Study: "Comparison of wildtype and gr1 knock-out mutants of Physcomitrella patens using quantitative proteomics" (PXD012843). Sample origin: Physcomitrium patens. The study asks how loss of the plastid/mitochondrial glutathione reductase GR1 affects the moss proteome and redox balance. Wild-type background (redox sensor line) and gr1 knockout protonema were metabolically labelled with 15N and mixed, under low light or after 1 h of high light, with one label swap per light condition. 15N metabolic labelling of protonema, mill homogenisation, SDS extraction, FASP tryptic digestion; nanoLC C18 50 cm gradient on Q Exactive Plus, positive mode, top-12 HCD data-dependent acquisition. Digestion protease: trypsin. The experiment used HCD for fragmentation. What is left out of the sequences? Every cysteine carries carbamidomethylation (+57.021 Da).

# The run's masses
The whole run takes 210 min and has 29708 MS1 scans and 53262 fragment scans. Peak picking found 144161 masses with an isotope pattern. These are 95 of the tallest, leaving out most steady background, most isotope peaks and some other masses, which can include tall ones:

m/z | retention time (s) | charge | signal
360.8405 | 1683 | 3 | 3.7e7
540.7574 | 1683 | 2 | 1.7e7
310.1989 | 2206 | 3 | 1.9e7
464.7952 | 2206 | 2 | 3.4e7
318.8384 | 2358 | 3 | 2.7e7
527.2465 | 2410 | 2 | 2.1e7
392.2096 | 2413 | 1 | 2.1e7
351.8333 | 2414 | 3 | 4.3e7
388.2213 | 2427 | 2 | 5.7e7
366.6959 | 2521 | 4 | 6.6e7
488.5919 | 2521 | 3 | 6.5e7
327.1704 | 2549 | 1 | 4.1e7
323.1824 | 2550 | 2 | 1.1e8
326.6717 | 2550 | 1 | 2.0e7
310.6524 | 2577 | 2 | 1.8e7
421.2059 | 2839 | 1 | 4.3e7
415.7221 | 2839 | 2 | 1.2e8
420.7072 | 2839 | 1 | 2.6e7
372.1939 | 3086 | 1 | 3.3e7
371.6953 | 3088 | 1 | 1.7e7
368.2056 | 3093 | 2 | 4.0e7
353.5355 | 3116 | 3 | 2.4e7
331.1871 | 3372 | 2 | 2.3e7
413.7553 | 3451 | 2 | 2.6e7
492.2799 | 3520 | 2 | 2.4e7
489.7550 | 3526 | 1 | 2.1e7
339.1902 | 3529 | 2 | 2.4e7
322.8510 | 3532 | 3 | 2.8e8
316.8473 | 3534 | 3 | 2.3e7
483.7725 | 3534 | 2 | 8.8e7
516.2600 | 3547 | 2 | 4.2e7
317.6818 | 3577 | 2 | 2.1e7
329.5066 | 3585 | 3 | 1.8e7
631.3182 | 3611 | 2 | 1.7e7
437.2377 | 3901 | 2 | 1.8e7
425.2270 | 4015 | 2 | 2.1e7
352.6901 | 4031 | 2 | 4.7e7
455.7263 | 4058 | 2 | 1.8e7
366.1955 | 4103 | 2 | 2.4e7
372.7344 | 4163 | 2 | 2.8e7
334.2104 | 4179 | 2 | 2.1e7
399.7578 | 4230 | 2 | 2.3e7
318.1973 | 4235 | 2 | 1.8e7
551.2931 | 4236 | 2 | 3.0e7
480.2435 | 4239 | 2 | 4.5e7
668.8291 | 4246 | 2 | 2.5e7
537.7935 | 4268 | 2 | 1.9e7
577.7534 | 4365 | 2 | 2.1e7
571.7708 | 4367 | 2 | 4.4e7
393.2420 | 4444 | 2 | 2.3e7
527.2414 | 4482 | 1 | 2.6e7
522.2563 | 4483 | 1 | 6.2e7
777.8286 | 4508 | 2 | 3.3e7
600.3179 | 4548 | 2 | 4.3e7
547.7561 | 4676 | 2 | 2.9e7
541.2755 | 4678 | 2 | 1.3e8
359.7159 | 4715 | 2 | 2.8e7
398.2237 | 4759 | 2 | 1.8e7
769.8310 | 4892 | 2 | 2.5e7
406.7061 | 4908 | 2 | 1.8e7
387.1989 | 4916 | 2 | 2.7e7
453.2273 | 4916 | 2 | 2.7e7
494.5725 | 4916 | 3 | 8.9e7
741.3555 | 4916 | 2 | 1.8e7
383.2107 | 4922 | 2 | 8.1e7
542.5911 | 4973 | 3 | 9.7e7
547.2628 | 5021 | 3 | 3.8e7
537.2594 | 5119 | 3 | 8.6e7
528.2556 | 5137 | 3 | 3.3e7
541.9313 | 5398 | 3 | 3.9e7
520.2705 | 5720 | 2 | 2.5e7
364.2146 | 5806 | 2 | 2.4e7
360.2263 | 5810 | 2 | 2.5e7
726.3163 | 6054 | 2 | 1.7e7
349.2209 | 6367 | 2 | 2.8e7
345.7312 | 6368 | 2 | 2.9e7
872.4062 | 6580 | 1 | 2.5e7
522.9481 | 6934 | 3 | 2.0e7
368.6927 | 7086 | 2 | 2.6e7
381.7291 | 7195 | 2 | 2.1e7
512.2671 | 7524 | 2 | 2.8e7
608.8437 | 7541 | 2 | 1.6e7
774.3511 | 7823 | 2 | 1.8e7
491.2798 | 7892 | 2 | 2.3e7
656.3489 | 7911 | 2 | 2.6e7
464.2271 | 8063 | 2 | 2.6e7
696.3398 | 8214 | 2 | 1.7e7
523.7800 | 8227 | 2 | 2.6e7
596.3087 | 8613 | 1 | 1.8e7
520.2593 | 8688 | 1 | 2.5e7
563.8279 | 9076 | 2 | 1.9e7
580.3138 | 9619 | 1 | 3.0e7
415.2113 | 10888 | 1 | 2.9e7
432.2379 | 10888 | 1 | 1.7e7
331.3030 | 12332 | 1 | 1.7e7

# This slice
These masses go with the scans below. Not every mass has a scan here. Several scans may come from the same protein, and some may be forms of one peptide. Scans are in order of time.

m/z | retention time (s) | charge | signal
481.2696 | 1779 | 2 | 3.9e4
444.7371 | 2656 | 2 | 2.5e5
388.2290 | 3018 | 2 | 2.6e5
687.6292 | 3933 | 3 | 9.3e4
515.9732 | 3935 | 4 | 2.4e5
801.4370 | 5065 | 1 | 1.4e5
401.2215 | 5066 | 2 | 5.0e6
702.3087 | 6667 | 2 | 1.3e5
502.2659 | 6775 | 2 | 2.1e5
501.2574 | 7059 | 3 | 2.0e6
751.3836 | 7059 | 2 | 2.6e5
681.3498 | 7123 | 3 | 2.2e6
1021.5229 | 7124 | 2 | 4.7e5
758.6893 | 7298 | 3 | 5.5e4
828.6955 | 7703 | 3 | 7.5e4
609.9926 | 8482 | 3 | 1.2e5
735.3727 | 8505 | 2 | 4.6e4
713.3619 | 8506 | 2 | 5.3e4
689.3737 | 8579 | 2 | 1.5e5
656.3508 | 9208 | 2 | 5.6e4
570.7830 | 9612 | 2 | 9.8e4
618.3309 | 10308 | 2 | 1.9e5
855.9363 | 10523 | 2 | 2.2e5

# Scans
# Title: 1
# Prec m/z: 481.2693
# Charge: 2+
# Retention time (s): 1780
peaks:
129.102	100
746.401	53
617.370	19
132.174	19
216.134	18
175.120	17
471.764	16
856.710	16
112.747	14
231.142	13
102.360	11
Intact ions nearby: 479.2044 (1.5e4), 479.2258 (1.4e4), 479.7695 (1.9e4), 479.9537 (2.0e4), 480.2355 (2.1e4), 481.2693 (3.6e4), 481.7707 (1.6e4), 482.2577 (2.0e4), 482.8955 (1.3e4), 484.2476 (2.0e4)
Annotated peaks: 175.120 -> y1, 216.134 -> b2, 617.370 -> y5, 746.401 -> y6
Candidate: SKETVLER - possible; or KSEISELR - unlikely
Another sequence also explains some of the peaks.

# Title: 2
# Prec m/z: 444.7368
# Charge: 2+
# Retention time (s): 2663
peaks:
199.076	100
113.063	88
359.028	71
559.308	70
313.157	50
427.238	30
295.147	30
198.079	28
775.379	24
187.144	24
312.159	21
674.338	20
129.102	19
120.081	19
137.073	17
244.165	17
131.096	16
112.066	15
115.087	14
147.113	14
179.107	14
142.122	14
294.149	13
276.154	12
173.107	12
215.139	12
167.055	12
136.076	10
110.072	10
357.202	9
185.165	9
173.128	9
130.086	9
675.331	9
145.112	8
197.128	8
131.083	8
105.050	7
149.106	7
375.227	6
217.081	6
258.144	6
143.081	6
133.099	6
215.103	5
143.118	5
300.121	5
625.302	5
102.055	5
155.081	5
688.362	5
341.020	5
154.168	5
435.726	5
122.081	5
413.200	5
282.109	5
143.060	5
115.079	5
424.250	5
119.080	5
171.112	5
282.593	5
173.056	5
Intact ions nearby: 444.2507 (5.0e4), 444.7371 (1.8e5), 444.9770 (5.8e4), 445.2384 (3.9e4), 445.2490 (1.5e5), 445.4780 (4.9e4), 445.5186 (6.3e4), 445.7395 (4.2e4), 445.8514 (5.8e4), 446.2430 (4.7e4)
Annotated peaks: 102.055 -> imm. E, 129.102 -> y1-18, 130.086 -> y1-17, 147.113 -> y1, 187.144 -> a2, 197.128 -> b2-18, 215.139 -> b2, 258.144 -> y2-18, 276.154 -> y2, 282.109 -> internal-DPS-18, 300.121 -> internal-DPS, 312.159 -> b3-18, 375.227 -> y3, 413.200 -> internal-PSVE, 435.726 -> precursor-18^2, 559.308 -> y5, 674.338 -> y6, 775.379 -> y7
Candidate: ITDPSVEK - confident
Source protein: Serpin domain-containing protein (LOC112289357, A9SJW0)

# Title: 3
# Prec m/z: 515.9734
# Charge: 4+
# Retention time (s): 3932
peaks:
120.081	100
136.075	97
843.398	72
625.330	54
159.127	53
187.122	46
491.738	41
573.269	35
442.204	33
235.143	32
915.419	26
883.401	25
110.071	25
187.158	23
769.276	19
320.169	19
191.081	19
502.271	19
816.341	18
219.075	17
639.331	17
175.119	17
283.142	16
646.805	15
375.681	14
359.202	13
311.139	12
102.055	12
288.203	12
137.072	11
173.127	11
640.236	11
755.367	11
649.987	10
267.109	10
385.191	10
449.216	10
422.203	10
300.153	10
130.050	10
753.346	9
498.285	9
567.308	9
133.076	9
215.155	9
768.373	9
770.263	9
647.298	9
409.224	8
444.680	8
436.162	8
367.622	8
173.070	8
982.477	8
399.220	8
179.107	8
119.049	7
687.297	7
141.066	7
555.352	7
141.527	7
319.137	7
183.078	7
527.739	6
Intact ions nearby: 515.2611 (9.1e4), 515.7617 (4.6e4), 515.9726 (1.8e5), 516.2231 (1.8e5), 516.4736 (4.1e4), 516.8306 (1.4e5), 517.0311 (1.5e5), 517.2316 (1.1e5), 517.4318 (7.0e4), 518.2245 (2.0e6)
Annotated peaks: 102.055 -> imm. E, 110.071 -> imm. H, 120.081 -> imm. F, 136.075 -> imm. Y, 175.119 -> y1, 267.109 -> internal-EH, 283.142 -> internal-FY-28, 311.139 -> internal-FY, 320.169 -> y5^2, 375.681 -> y6-18^2, 442.204 -> y7^2, 491.738 -> y8^2, 502.271 -> y4, 573.269 -> y9^2, 639.331 -> y5, 640.236 -> b6, 646.805 -> y10^2, 768.373 -> y6, 769.276 -> b7, 883.401 -> y7, 982.477 -> y8
Candidate: GSEHNDEFYVDEHNNVR - confident
Source protein: Chorismate synthase (LOC112289302, A9RTV8)

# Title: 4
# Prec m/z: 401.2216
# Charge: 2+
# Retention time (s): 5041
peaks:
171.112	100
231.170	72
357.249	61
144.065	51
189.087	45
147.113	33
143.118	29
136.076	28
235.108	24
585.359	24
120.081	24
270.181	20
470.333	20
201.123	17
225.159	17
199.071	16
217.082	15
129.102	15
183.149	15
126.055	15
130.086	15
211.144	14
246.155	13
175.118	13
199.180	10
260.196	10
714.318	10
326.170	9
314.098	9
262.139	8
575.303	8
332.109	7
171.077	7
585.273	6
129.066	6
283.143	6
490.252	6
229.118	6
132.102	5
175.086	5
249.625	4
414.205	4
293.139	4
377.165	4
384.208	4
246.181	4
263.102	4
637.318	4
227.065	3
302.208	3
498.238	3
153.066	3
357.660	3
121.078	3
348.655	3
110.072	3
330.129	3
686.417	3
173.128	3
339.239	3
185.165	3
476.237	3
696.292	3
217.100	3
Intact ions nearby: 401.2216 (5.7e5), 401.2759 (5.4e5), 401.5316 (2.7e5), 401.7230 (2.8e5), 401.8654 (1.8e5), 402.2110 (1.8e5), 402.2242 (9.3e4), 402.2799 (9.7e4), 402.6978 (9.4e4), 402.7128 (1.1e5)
Annotated peaks: 129.102 -> y1-18, 130.086 -> y1-17, 147.113 -> y1, 189.087 -> a2, 199.071 -> b2-18, 217.082 -> b2, 260.196 -> y2, 314.098 -> b3-18, 326.170 -> internal-DLP, 332.109 -> b3, 339.239 -> y3-18, 357.249 -> y3, 470.333 -> y4, 585.359 -> y5, 637.318 -> b6-18
Candidate: DTDLPLK - confident
Source protein: Uncharacterized protein (LOC112280626, A0A2K1KT03)

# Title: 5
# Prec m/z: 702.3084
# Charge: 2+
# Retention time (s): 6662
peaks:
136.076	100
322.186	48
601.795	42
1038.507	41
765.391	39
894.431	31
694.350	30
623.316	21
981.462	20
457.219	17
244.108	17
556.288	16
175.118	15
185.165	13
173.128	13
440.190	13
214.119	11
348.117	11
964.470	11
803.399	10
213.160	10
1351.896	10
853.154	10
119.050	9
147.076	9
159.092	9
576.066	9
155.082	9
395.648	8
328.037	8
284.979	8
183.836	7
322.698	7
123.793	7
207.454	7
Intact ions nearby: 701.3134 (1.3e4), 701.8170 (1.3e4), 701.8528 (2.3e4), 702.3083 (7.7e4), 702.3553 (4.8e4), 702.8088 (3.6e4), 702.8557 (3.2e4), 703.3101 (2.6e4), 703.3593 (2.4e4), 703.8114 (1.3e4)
Annotated peaks: 136.076 -> imm. Y, 175.118 -> y1, 322.186 -> y2, 348.117 -> b3-18, 623.316 -> y5, 694.350 -> y6, 765.391 -> y7, 894.431 -> y8, 981.462 -> y9
Candidate: DSYGSEAASVDFR - confident
Source protein: Serpin domain-containing protein (LOC112289357, A9SJW0)

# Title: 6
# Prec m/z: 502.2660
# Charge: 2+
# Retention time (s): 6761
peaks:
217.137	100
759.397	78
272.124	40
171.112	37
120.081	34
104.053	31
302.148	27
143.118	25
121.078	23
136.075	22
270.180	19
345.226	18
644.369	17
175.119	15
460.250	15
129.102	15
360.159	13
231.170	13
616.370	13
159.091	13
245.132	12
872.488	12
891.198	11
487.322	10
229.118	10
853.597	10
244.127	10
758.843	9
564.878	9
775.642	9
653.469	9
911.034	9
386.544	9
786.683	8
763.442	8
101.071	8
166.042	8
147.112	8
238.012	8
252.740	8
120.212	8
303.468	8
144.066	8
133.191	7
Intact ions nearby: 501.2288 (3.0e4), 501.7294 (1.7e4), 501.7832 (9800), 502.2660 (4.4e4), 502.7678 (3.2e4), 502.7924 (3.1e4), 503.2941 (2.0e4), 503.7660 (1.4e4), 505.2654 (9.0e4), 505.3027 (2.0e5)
Annotated peaks: 104.053 -> imm. M, 175.119 -> y1, 217.137 -> a2, 245.132 -> b2, 345.226 -> y3, 360.159 -> b3, 460.250 -> y4, 644.369 -> y6, 759.397 -> y7, 872.488 -> y8
Candidate: MIDAIDAVR - confident
Source protein: Chorismate synthase (LOC112289302, A9RTV8)

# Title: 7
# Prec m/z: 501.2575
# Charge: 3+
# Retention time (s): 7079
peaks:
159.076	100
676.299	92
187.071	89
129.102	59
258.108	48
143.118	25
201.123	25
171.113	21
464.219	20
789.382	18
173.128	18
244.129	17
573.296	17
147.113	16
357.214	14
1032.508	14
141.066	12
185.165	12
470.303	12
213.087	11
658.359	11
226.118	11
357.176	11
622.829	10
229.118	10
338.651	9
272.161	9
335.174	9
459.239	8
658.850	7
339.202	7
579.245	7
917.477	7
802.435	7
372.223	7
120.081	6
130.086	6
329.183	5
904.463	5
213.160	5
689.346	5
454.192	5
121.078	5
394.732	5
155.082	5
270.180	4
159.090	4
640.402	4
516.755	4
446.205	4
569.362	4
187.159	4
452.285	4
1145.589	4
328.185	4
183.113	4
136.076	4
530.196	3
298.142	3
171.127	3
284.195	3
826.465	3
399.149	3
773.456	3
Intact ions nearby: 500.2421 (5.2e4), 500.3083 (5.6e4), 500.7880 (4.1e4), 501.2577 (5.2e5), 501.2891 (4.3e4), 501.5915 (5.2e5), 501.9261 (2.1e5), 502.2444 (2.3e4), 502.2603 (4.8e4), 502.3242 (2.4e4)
Annotated peaks: 129.102 -> y1-18, 130.086 -> y1-17, 143.118 -> internal-AV-28, 147.113 -> y1, 159.076 -> a2, 171.113 -> internal-AV, 185.165 -> internal-VL-28, 187.071 -> b2, 201.123 -> internal-LD-28, 213.087 -> internal-PD, 213.160 -> internal-VL, 229.118 -> internal-LD, 244.129 -> internal-DK, 258.108 -> b3, 284.195 -> internal-AVL, 328.185 -> internal-VLD, 329.183 -> a4, 335.174 -> y3, 338.651 -> y6^2, 357.176 -> b4, 357.214 -> internal-LDK, 399.149 -> internal-PDEG, 446.205 -> y4-18, 459.239 -> y8^2, 464.219 -> y4, 516.755 -> y9^2, 573.296 -> y10^2, 579.245 -> y5, 622.829 -> y11^2, 658.359 -> y12^2, 676.299 -> y6, 789.382 -> y7, 826.465 -> b8, 917.477 -> y8, 1032.508 -> y9, 1145.589 -> y10
Candidate: DAAVLDKIPDEGMK - confident
Source protein: Uncharacterized protein (LOC112292110, A9SNX1)

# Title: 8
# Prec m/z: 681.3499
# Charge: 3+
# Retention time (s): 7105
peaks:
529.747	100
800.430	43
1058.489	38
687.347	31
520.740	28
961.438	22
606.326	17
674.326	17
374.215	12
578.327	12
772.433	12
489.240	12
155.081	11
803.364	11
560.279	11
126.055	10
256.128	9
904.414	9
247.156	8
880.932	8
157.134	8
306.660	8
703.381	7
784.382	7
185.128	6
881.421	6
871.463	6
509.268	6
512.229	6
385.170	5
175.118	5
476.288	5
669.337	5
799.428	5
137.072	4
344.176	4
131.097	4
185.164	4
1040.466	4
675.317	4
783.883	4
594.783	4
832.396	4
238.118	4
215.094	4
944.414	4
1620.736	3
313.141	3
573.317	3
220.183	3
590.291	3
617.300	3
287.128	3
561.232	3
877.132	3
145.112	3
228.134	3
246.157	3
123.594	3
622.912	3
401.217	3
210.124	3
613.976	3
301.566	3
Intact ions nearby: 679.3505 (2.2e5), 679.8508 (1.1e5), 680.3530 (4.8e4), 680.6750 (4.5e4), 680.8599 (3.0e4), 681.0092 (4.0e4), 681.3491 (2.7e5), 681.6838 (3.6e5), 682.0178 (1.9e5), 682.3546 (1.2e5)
Annotated peaks: 155.081 -> internal-PG, 157.134 -> a2, 175.118 -> y1, 185.128 -> b2, 228.134 -> internal-GGL, 238.118 -> internal-PGT-18, 246.157 -> y2, 256.128 -> internal-PGT, 374.215 -> y3, 385.170 -> internal-PGTE, 476.288 -> b5, 489.240 -> y4, 509.268 -> internal-PPSGGL, 520.740 -> y10-18^2, 529.747 -> y10^2, 560.279 -> y5, 674.326 -> y6, 783.883 -> y16^2, 784.382 -> y16^2+i, 803.364 -> y7, 832.396 -> y17^2, 871.463 -> b10, 880.932 -> y18^2, 904.414 -> y8, 944.414 -> y9-17, 961.438 -> y9, 1040.466 -> y10-18, 1058.489 -> y10
Candidate: LAPPPPPSGGLPGTENADQAR - confident
Source protein: Uncharacterized protein (LOC112280626, A0A2K1KT03)

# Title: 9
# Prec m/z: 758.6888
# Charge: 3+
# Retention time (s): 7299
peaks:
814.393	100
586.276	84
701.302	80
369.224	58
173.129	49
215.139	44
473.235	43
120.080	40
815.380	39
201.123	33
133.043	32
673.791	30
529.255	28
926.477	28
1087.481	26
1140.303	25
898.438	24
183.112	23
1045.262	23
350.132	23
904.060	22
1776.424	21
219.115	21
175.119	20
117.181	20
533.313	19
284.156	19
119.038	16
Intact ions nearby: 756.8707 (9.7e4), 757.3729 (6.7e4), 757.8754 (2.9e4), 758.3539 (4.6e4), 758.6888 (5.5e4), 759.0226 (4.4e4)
Annotated peaks: 120.080 -> imm. F, 133.043 -> imm. C(cam), 173.129 -> a2, 175.119 -> y1, 183.112 -> b2-18, 201.123 -> b2, 284.156 -> b3-18, 369.224 -> y3, 529.255 -> y4, 586.276 -> y5, 673.791 -> b14^2, 701.302 -> y6, 814.393 -> y7
Candidate: VTTFGESHGGGVGCIIDGCPPR via the M+1 peak - probable
Source protein: Chorismate synthase (LOC112289302, A9RTV8)

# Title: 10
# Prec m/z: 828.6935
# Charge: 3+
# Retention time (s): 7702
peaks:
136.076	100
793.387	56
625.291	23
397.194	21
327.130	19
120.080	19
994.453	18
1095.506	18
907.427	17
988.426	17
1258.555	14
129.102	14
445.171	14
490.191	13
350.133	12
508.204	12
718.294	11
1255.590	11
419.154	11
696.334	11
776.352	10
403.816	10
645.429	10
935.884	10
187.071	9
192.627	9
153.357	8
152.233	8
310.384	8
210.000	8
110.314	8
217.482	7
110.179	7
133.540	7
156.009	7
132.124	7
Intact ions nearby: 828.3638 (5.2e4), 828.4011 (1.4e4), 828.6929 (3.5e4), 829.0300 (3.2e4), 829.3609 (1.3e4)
Annotated peaks: 120.080 -> imm. F, 129.102 -> y1-18, 136.076 -> imm. Y, 187.071 -> b2, 350.133 -> b3, 397.194 -> y8^2, 419.154 -> b4-18, 490.191 -> b5-18, 508.204 -> b5, 625.291 -> y6, 696.334 -> y7, 776.352 -> y8-17, 793.387 -> y8, 907.427 -> y9, 988.426 -> y19^2, 994.453 -> y10, 1095.506 -> y11, 1258.555 -> y12
Candidate: GEYSAPGFTDAEYTSNPAGGSYNK via the M+1 peak - probable
Source protein: Clathrin light chain (LOC112284605, A0A2K1KB66)

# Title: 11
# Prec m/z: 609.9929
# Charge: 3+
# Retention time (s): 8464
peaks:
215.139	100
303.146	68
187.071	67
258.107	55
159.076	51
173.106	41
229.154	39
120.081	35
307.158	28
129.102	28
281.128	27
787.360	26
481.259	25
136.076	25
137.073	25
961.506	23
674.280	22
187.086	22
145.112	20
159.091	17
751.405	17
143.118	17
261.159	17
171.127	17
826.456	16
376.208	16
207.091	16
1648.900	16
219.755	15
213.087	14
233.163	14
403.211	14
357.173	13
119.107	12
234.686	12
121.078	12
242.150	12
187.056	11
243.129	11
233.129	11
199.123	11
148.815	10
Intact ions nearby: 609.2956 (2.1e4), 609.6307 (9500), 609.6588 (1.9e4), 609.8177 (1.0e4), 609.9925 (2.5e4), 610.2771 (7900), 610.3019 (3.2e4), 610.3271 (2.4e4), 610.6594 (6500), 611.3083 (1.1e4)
Annotated peaks: 159.076 -> a2, 187.071 -> b2, 215.139 -> y2, 242.150 -> internal-AAV, 258.107 -> b3, 357.173 -> b4, 674.280 -> internal-PDEGM[Oxidation]K, 826.456 -> b8
Candidate: DAAVLDKIPDEGM[Oxidation]KIPV via the M+1 peak - likely
Source protein: Uncharacterized protein (LOC112292110, A9SNX1), if the peptide is right

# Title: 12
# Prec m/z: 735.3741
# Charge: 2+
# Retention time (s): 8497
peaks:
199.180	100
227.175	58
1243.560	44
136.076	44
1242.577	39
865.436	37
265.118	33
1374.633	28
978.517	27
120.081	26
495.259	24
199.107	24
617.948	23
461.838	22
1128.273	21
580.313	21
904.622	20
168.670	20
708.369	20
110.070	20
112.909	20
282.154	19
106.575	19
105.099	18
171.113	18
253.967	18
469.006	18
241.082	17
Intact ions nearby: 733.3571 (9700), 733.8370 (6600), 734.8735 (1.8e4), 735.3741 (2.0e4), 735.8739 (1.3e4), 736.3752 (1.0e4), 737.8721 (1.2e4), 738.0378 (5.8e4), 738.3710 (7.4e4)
Annotated peaks: 120.081 -> imm. F, 199.180 -> a2, 227.175 -> b2, 495.259 -> y5, 708.369 -> y7, 1242.577 -> y11
Candidate: IIEEEFNVSGFGK via the M+1 peak - likely
Source protein: Nicotinate phosphoribosyltransferase (LOC112277002, A0A2K1IFQ1), if the peptide is right

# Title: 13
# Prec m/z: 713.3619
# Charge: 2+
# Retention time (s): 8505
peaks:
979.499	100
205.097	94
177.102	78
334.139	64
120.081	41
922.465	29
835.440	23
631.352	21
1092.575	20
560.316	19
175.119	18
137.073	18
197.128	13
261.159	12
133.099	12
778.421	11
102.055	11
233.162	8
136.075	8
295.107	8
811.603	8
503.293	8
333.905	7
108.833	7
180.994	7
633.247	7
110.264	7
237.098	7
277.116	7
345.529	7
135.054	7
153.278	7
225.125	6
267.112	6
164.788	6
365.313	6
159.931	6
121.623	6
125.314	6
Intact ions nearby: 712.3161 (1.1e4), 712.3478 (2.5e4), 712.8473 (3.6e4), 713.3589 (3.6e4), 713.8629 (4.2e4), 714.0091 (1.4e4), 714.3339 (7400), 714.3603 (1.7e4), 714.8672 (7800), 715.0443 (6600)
Annotated peaks: 102.055 -> imm. E, 120.081 -> imm. F, 175.119 -> y1, 177.102 -> a2, 205.097 -> b2, 277.116 -> internal-FE, 334.139 -> b3, 503.293 -> y4, 560.316 -> y5, 631.352 -> y6, 778.421 -> y7, 835.440 -> y8, 922.465 -> y9, 979.499 -> y10, 1092.575 -> y11
Candidate: GFEIGSGFAGSLQR - confident
Source protein: Chorismate synthase (LOC112289302, A9RTV8)

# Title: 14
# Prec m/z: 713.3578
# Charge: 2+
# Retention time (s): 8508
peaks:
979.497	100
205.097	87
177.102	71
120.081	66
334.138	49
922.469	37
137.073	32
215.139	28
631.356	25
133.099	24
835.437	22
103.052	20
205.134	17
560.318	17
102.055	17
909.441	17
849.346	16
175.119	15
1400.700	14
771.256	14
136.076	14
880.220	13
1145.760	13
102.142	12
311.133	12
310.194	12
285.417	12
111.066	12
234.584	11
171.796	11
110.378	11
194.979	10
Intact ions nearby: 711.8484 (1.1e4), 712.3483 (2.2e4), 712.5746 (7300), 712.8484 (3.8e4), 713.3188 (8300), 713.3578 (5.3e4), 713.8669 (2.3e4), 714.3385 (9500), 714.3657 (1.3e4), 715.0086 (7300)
Same precursor as scan 13 and at about the same time. The peaks in common include scan 13's b2, b3, y1, y5, y6, y8, y9 and y10.
Annotated peaks: 102.055 -> imm. E, 120.081 -> imm. F, 175.119 -> y1, 177.102 -> a2, 205.097 -> b2, 334.138 -> b3, 560.318 -> y5, 631.356 -> y6, 835.437 -> y8, 922.469 -> y9, 979.497 -> y10
Candidate: GFEIGSGFAGSLQR - confident
Source protein: Chorismate synthase (LOC112289302, A9RTV8)

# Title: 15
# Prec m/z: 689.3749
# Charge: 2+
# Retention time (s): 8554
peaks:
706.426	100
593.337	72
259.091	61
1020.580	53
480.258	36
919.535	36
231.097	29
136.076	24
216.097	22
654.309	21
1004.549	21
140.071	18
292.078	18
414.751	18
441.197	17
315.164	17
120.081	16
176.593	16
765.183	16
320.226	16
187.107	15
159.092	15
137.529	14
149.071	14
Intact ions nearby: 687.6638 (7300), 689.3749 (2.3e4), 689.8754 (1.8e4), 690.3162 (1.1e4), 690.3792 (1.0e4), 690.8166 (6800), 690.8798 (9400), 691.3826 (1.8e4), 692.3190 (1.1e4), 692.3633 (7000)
Annotated peaks: 120.081 -> imm. F, 216.097 -> internal-TN, 231.097 -> a2, 259.091 -> b2, 315.164 -> internal-VTN, 441.197 -> b4-18, 480.258 -> y4, 593.337 -> y5, 654.309 -> b6-18, 706.426 -> y6, 919.535 -> y8, 1020.580 -> y9
Candidate: EEVTNVIIFTGR - confident
Source protein: Serpin domain-containing protein (LOC112289357, A9SJW0)

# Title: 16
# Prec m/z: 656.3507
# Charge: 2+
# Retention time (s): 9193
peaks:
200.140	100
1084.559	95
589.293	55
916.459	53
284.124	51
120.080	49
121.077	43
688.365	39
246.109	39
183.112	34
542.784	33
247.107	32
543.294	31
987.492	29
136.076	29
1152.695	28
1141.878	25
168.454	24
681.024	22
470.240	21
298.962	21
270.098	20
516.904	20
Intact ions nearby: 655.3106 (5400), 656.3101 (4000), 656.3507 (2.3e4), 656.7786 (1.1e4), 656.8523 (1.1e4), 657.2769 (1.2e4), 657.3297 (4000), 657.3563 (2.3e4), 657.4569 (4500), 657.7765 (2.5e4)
Annotated peaks: 200.140 -> a2, 284.124 -> internal-PAD, 542.784 -> y10^2, 589.293 -> y5, 688.365 -> y6, 916.459 -> y8, 987.492 -> y9, 1084.559 -> y10
Candidate: NLPADLVDLADR - probable
Source protein: Serine/threonine-protein kinase SRK2A (SRK2A, A9TF79)

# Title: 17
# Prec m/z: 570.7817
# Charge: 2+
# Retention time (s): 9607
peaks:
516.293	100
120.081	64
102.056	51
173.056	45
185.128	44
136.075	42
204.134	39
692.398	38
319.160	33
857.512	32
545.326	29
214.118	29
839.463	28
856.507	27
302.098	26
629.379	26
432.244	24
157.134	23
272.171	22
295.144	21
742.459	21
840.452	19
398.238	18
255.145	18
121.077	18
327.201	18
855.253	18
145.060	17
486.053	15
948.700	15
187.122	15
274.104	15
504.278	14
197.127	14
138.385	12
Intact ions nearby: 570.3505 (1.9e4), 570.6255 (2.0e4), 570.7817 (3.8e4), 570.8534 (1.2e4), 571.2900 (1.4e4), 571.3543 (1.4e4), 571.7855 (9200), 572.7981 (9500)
Annotated peaks: 102.056 -> imm. E, 120.081 -> imm. F, 145.060 -> a2, 173.056 -> b2, 204.134 -> y2, 274.104 -> a3, 302.098 -> b3, 319.160 -> y3, 432.244 -> y4, 545.326 -> y5, 692.398 -> y6, 839.463 -> y7
Candidate: DGEFFLLDGK - confident
Source protein: Serpin domain-containing protein (LOC112289357, A9SJW0)

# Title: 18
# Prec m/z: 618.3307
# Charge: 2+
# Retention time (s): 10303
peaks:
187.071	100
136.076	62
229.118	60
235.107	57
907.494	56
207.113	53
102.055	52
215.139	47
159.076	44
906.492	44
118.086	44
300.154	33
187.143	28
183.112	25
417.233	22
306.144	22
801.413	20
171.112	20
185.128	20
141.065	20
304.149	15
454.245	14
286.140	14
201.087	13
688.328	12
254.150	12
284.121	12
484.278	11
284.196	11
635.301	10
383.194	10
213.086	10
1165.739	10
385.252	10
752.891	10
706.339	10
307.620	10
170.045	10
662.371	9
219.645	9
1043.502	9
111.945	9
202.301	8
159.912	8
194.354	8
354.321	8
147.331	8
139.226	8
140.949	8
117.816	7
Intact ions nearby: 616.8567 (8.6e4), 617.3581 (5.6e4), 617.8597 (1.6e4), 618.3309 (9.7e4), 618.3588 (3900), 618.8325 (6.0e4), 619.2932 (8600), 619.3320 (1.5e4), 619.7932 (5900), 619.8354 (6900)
Annotated peaks: 102.055 -> imm. E, 118.086 -> y1, 136.076 -> imm. Y, 207.113 -> a2, 229.118 -> y2-18, 235.107 -> b2, 284.196 -> internal-VAL, 286.140 -> y3-18, 300.154 -> internal-LGE, 304.149 -> y3, 306.144 -> b3, 417.233 -> y4, 635.301 -> b6, 688.328 -> b7-18, 706.339 -> b7, 801.413 -> b8-18
Candidate: AYAETVALLGEV - confident
Source protein: Uncharacterized protein (LOC112280626, A0A2K1KT03)

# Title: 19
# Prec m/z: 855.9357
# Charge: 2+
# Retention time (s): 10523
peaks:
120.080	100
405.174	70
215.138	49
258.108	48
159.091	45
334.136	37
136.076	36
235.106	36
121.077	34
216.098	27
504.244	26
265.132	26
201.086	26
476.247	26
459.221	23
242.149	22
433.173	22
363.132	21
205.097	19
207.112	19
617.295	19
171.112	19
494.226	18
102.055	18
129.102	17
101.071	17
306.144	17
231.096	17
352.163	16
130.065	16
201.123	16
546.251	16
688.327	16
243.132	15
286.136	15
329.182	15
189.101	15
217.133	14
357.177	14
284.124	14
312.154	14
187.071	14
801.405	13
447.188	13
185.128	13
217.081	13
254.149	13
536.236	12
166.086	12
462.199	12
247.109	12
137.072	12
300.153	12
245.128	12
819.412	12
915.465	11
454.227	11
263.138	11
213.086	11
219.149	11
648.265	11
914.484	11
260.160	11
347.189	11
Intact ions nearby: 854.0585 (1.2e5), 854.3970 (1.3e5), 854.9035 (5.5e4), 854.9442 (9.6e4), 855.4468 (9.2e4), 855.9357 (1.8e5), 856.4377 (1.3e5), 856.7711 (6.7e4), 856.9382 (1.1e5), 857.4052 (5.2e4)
Annotated peaks: 101.071 -> imm. Q, 102.055 -> imm. E, 136.076 -> imm. Y, 207.112 -> a2, 235.106 -> b2, 242.149 -> y2-18, 243.132 -> y2-17, 260.160 -> y2, 306.144 -> b3, 329.182 -> y3-18, 347.189 -> y3, 494.226 -> y4, 536.236 -> b5, 617.295 -> b6-18, 688.327 -> b7-18, 801.405 -> b8-18, 819.412 -> b8, 914.484 -> b9-18
Candidate: AYAETVALLGEVM[Oxidation]SQL - probable
Source protein: Uncharacterized protein (LOC112280626, A0A2K1KT03)

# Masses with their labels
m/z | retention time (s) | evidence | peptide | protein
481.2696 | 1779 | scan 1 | SKETVLER (uncertain) | -
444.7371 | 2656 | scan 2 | ITDPSVEK | Serpin domain-containing protein (A9SJW0)
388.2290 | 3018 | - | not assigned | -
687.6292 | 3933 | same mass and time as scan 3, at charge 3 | GSEHNDEFYVDEHNNVR | Chorismate synthase (A9RTV8)
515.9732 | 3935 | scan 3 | GSEHNDEFYVDEHNNVR | Chorismate synthase (A9RTV8)
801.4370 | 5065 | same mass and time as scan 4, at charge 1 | DTDLPLK | Uncharacterized protein (A0A2K1KT03)
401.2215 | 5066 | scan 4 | DTDLPLK | Uncharacterized protein (A0A2K1KT03)
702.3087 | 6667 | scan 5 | DSYGSEAASVDFR | Serpin domain-containing protein (A9SJW0)
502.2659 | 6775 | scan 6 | MIDAIDAVR | Chorismate synthase (A9RTV8)
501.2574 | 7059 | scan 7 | DAAVLDKIPDEGMK | Uncharacterized protein (A9SNX1)
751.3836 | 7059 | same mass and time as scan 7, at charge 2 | DAAVLDKIPDEGMK | Uncharacterized protein (A9SNX1)
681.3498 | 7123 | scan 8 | LAPPPPPSGGLPGTENADQAR | Uncharacterized protein (A0A2K1KT03)
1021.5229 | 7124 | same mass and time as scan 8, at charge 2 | LAPPPPPSGGLPGTENADQAR | Uncharacterized protein (A0A2K1KT03)
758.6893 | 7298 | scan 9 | VTTFGESHGGGVGCIIDGCPPR via the M+1 peak | Chorismate synthase (A9RTV8)
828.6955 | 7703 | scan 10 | GEYSAPGFTDAEYTSNPAGGSYNK via the M+1 peak | Clathrin light chain (A0A2K1KB66)
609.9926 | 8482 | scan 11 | DAAVLDKIPDEGM[Oxidation]KIPV via the M+1 peak (uncertain) | Uncharacterized protein (A9SNX1), if the peptide is right
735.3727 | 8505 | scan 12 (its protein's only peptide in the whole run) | IIEEEFNVSGFGK via the M+1 peak (uncertain) | Nicotinate phosphoribosyltransferase (A0A2K1IFQ1), if the peptide is right (rests on one peptide)
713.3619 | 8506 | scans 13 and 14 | GFEIGSGFAGSLQR | Chorismate synthase (A9RTV8)
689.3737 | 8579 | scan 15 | EEVTNVIIFTGR | Serpin domain-containing protein (A9SJW0)
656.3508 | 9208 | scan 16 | NLPADLVDLADR | SRK2A
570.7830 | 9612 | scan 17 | DGEFFLLDGK | Serpin domain-containing protein (A9SJW0)
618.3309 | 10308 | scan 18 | AYAETVALLGEV | Uncharacterized protein (A0A2K1KT03)
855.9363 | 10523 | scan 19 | AYAETVALLGEVM[Oxidation]SQL | Uncharacterized protein (A0A2K1KT03)

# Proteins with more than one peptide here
- Scans 2, 5, 15 and 17: 4 peptides of Serpin domain-containing protein (LOC112289357, A9SJW0). These scans cover residues 117-129, 189-198 and 374-393 of its 393 residues.
- Scans 3, 6, 9, 13 and 14: 4 peptides of Chorismate synthase (LOC112289302, A9RTV8). These scans cover residues 82-103, 266-274 and 319-349 of its 466 residues.
- Scans 4, 8, 18 and 19: 4 peptides of Uncharacterized protein (LOC112280626, A0A2K1KT03). These scans cover residues 82-109 and 207-222 of its 222 residues.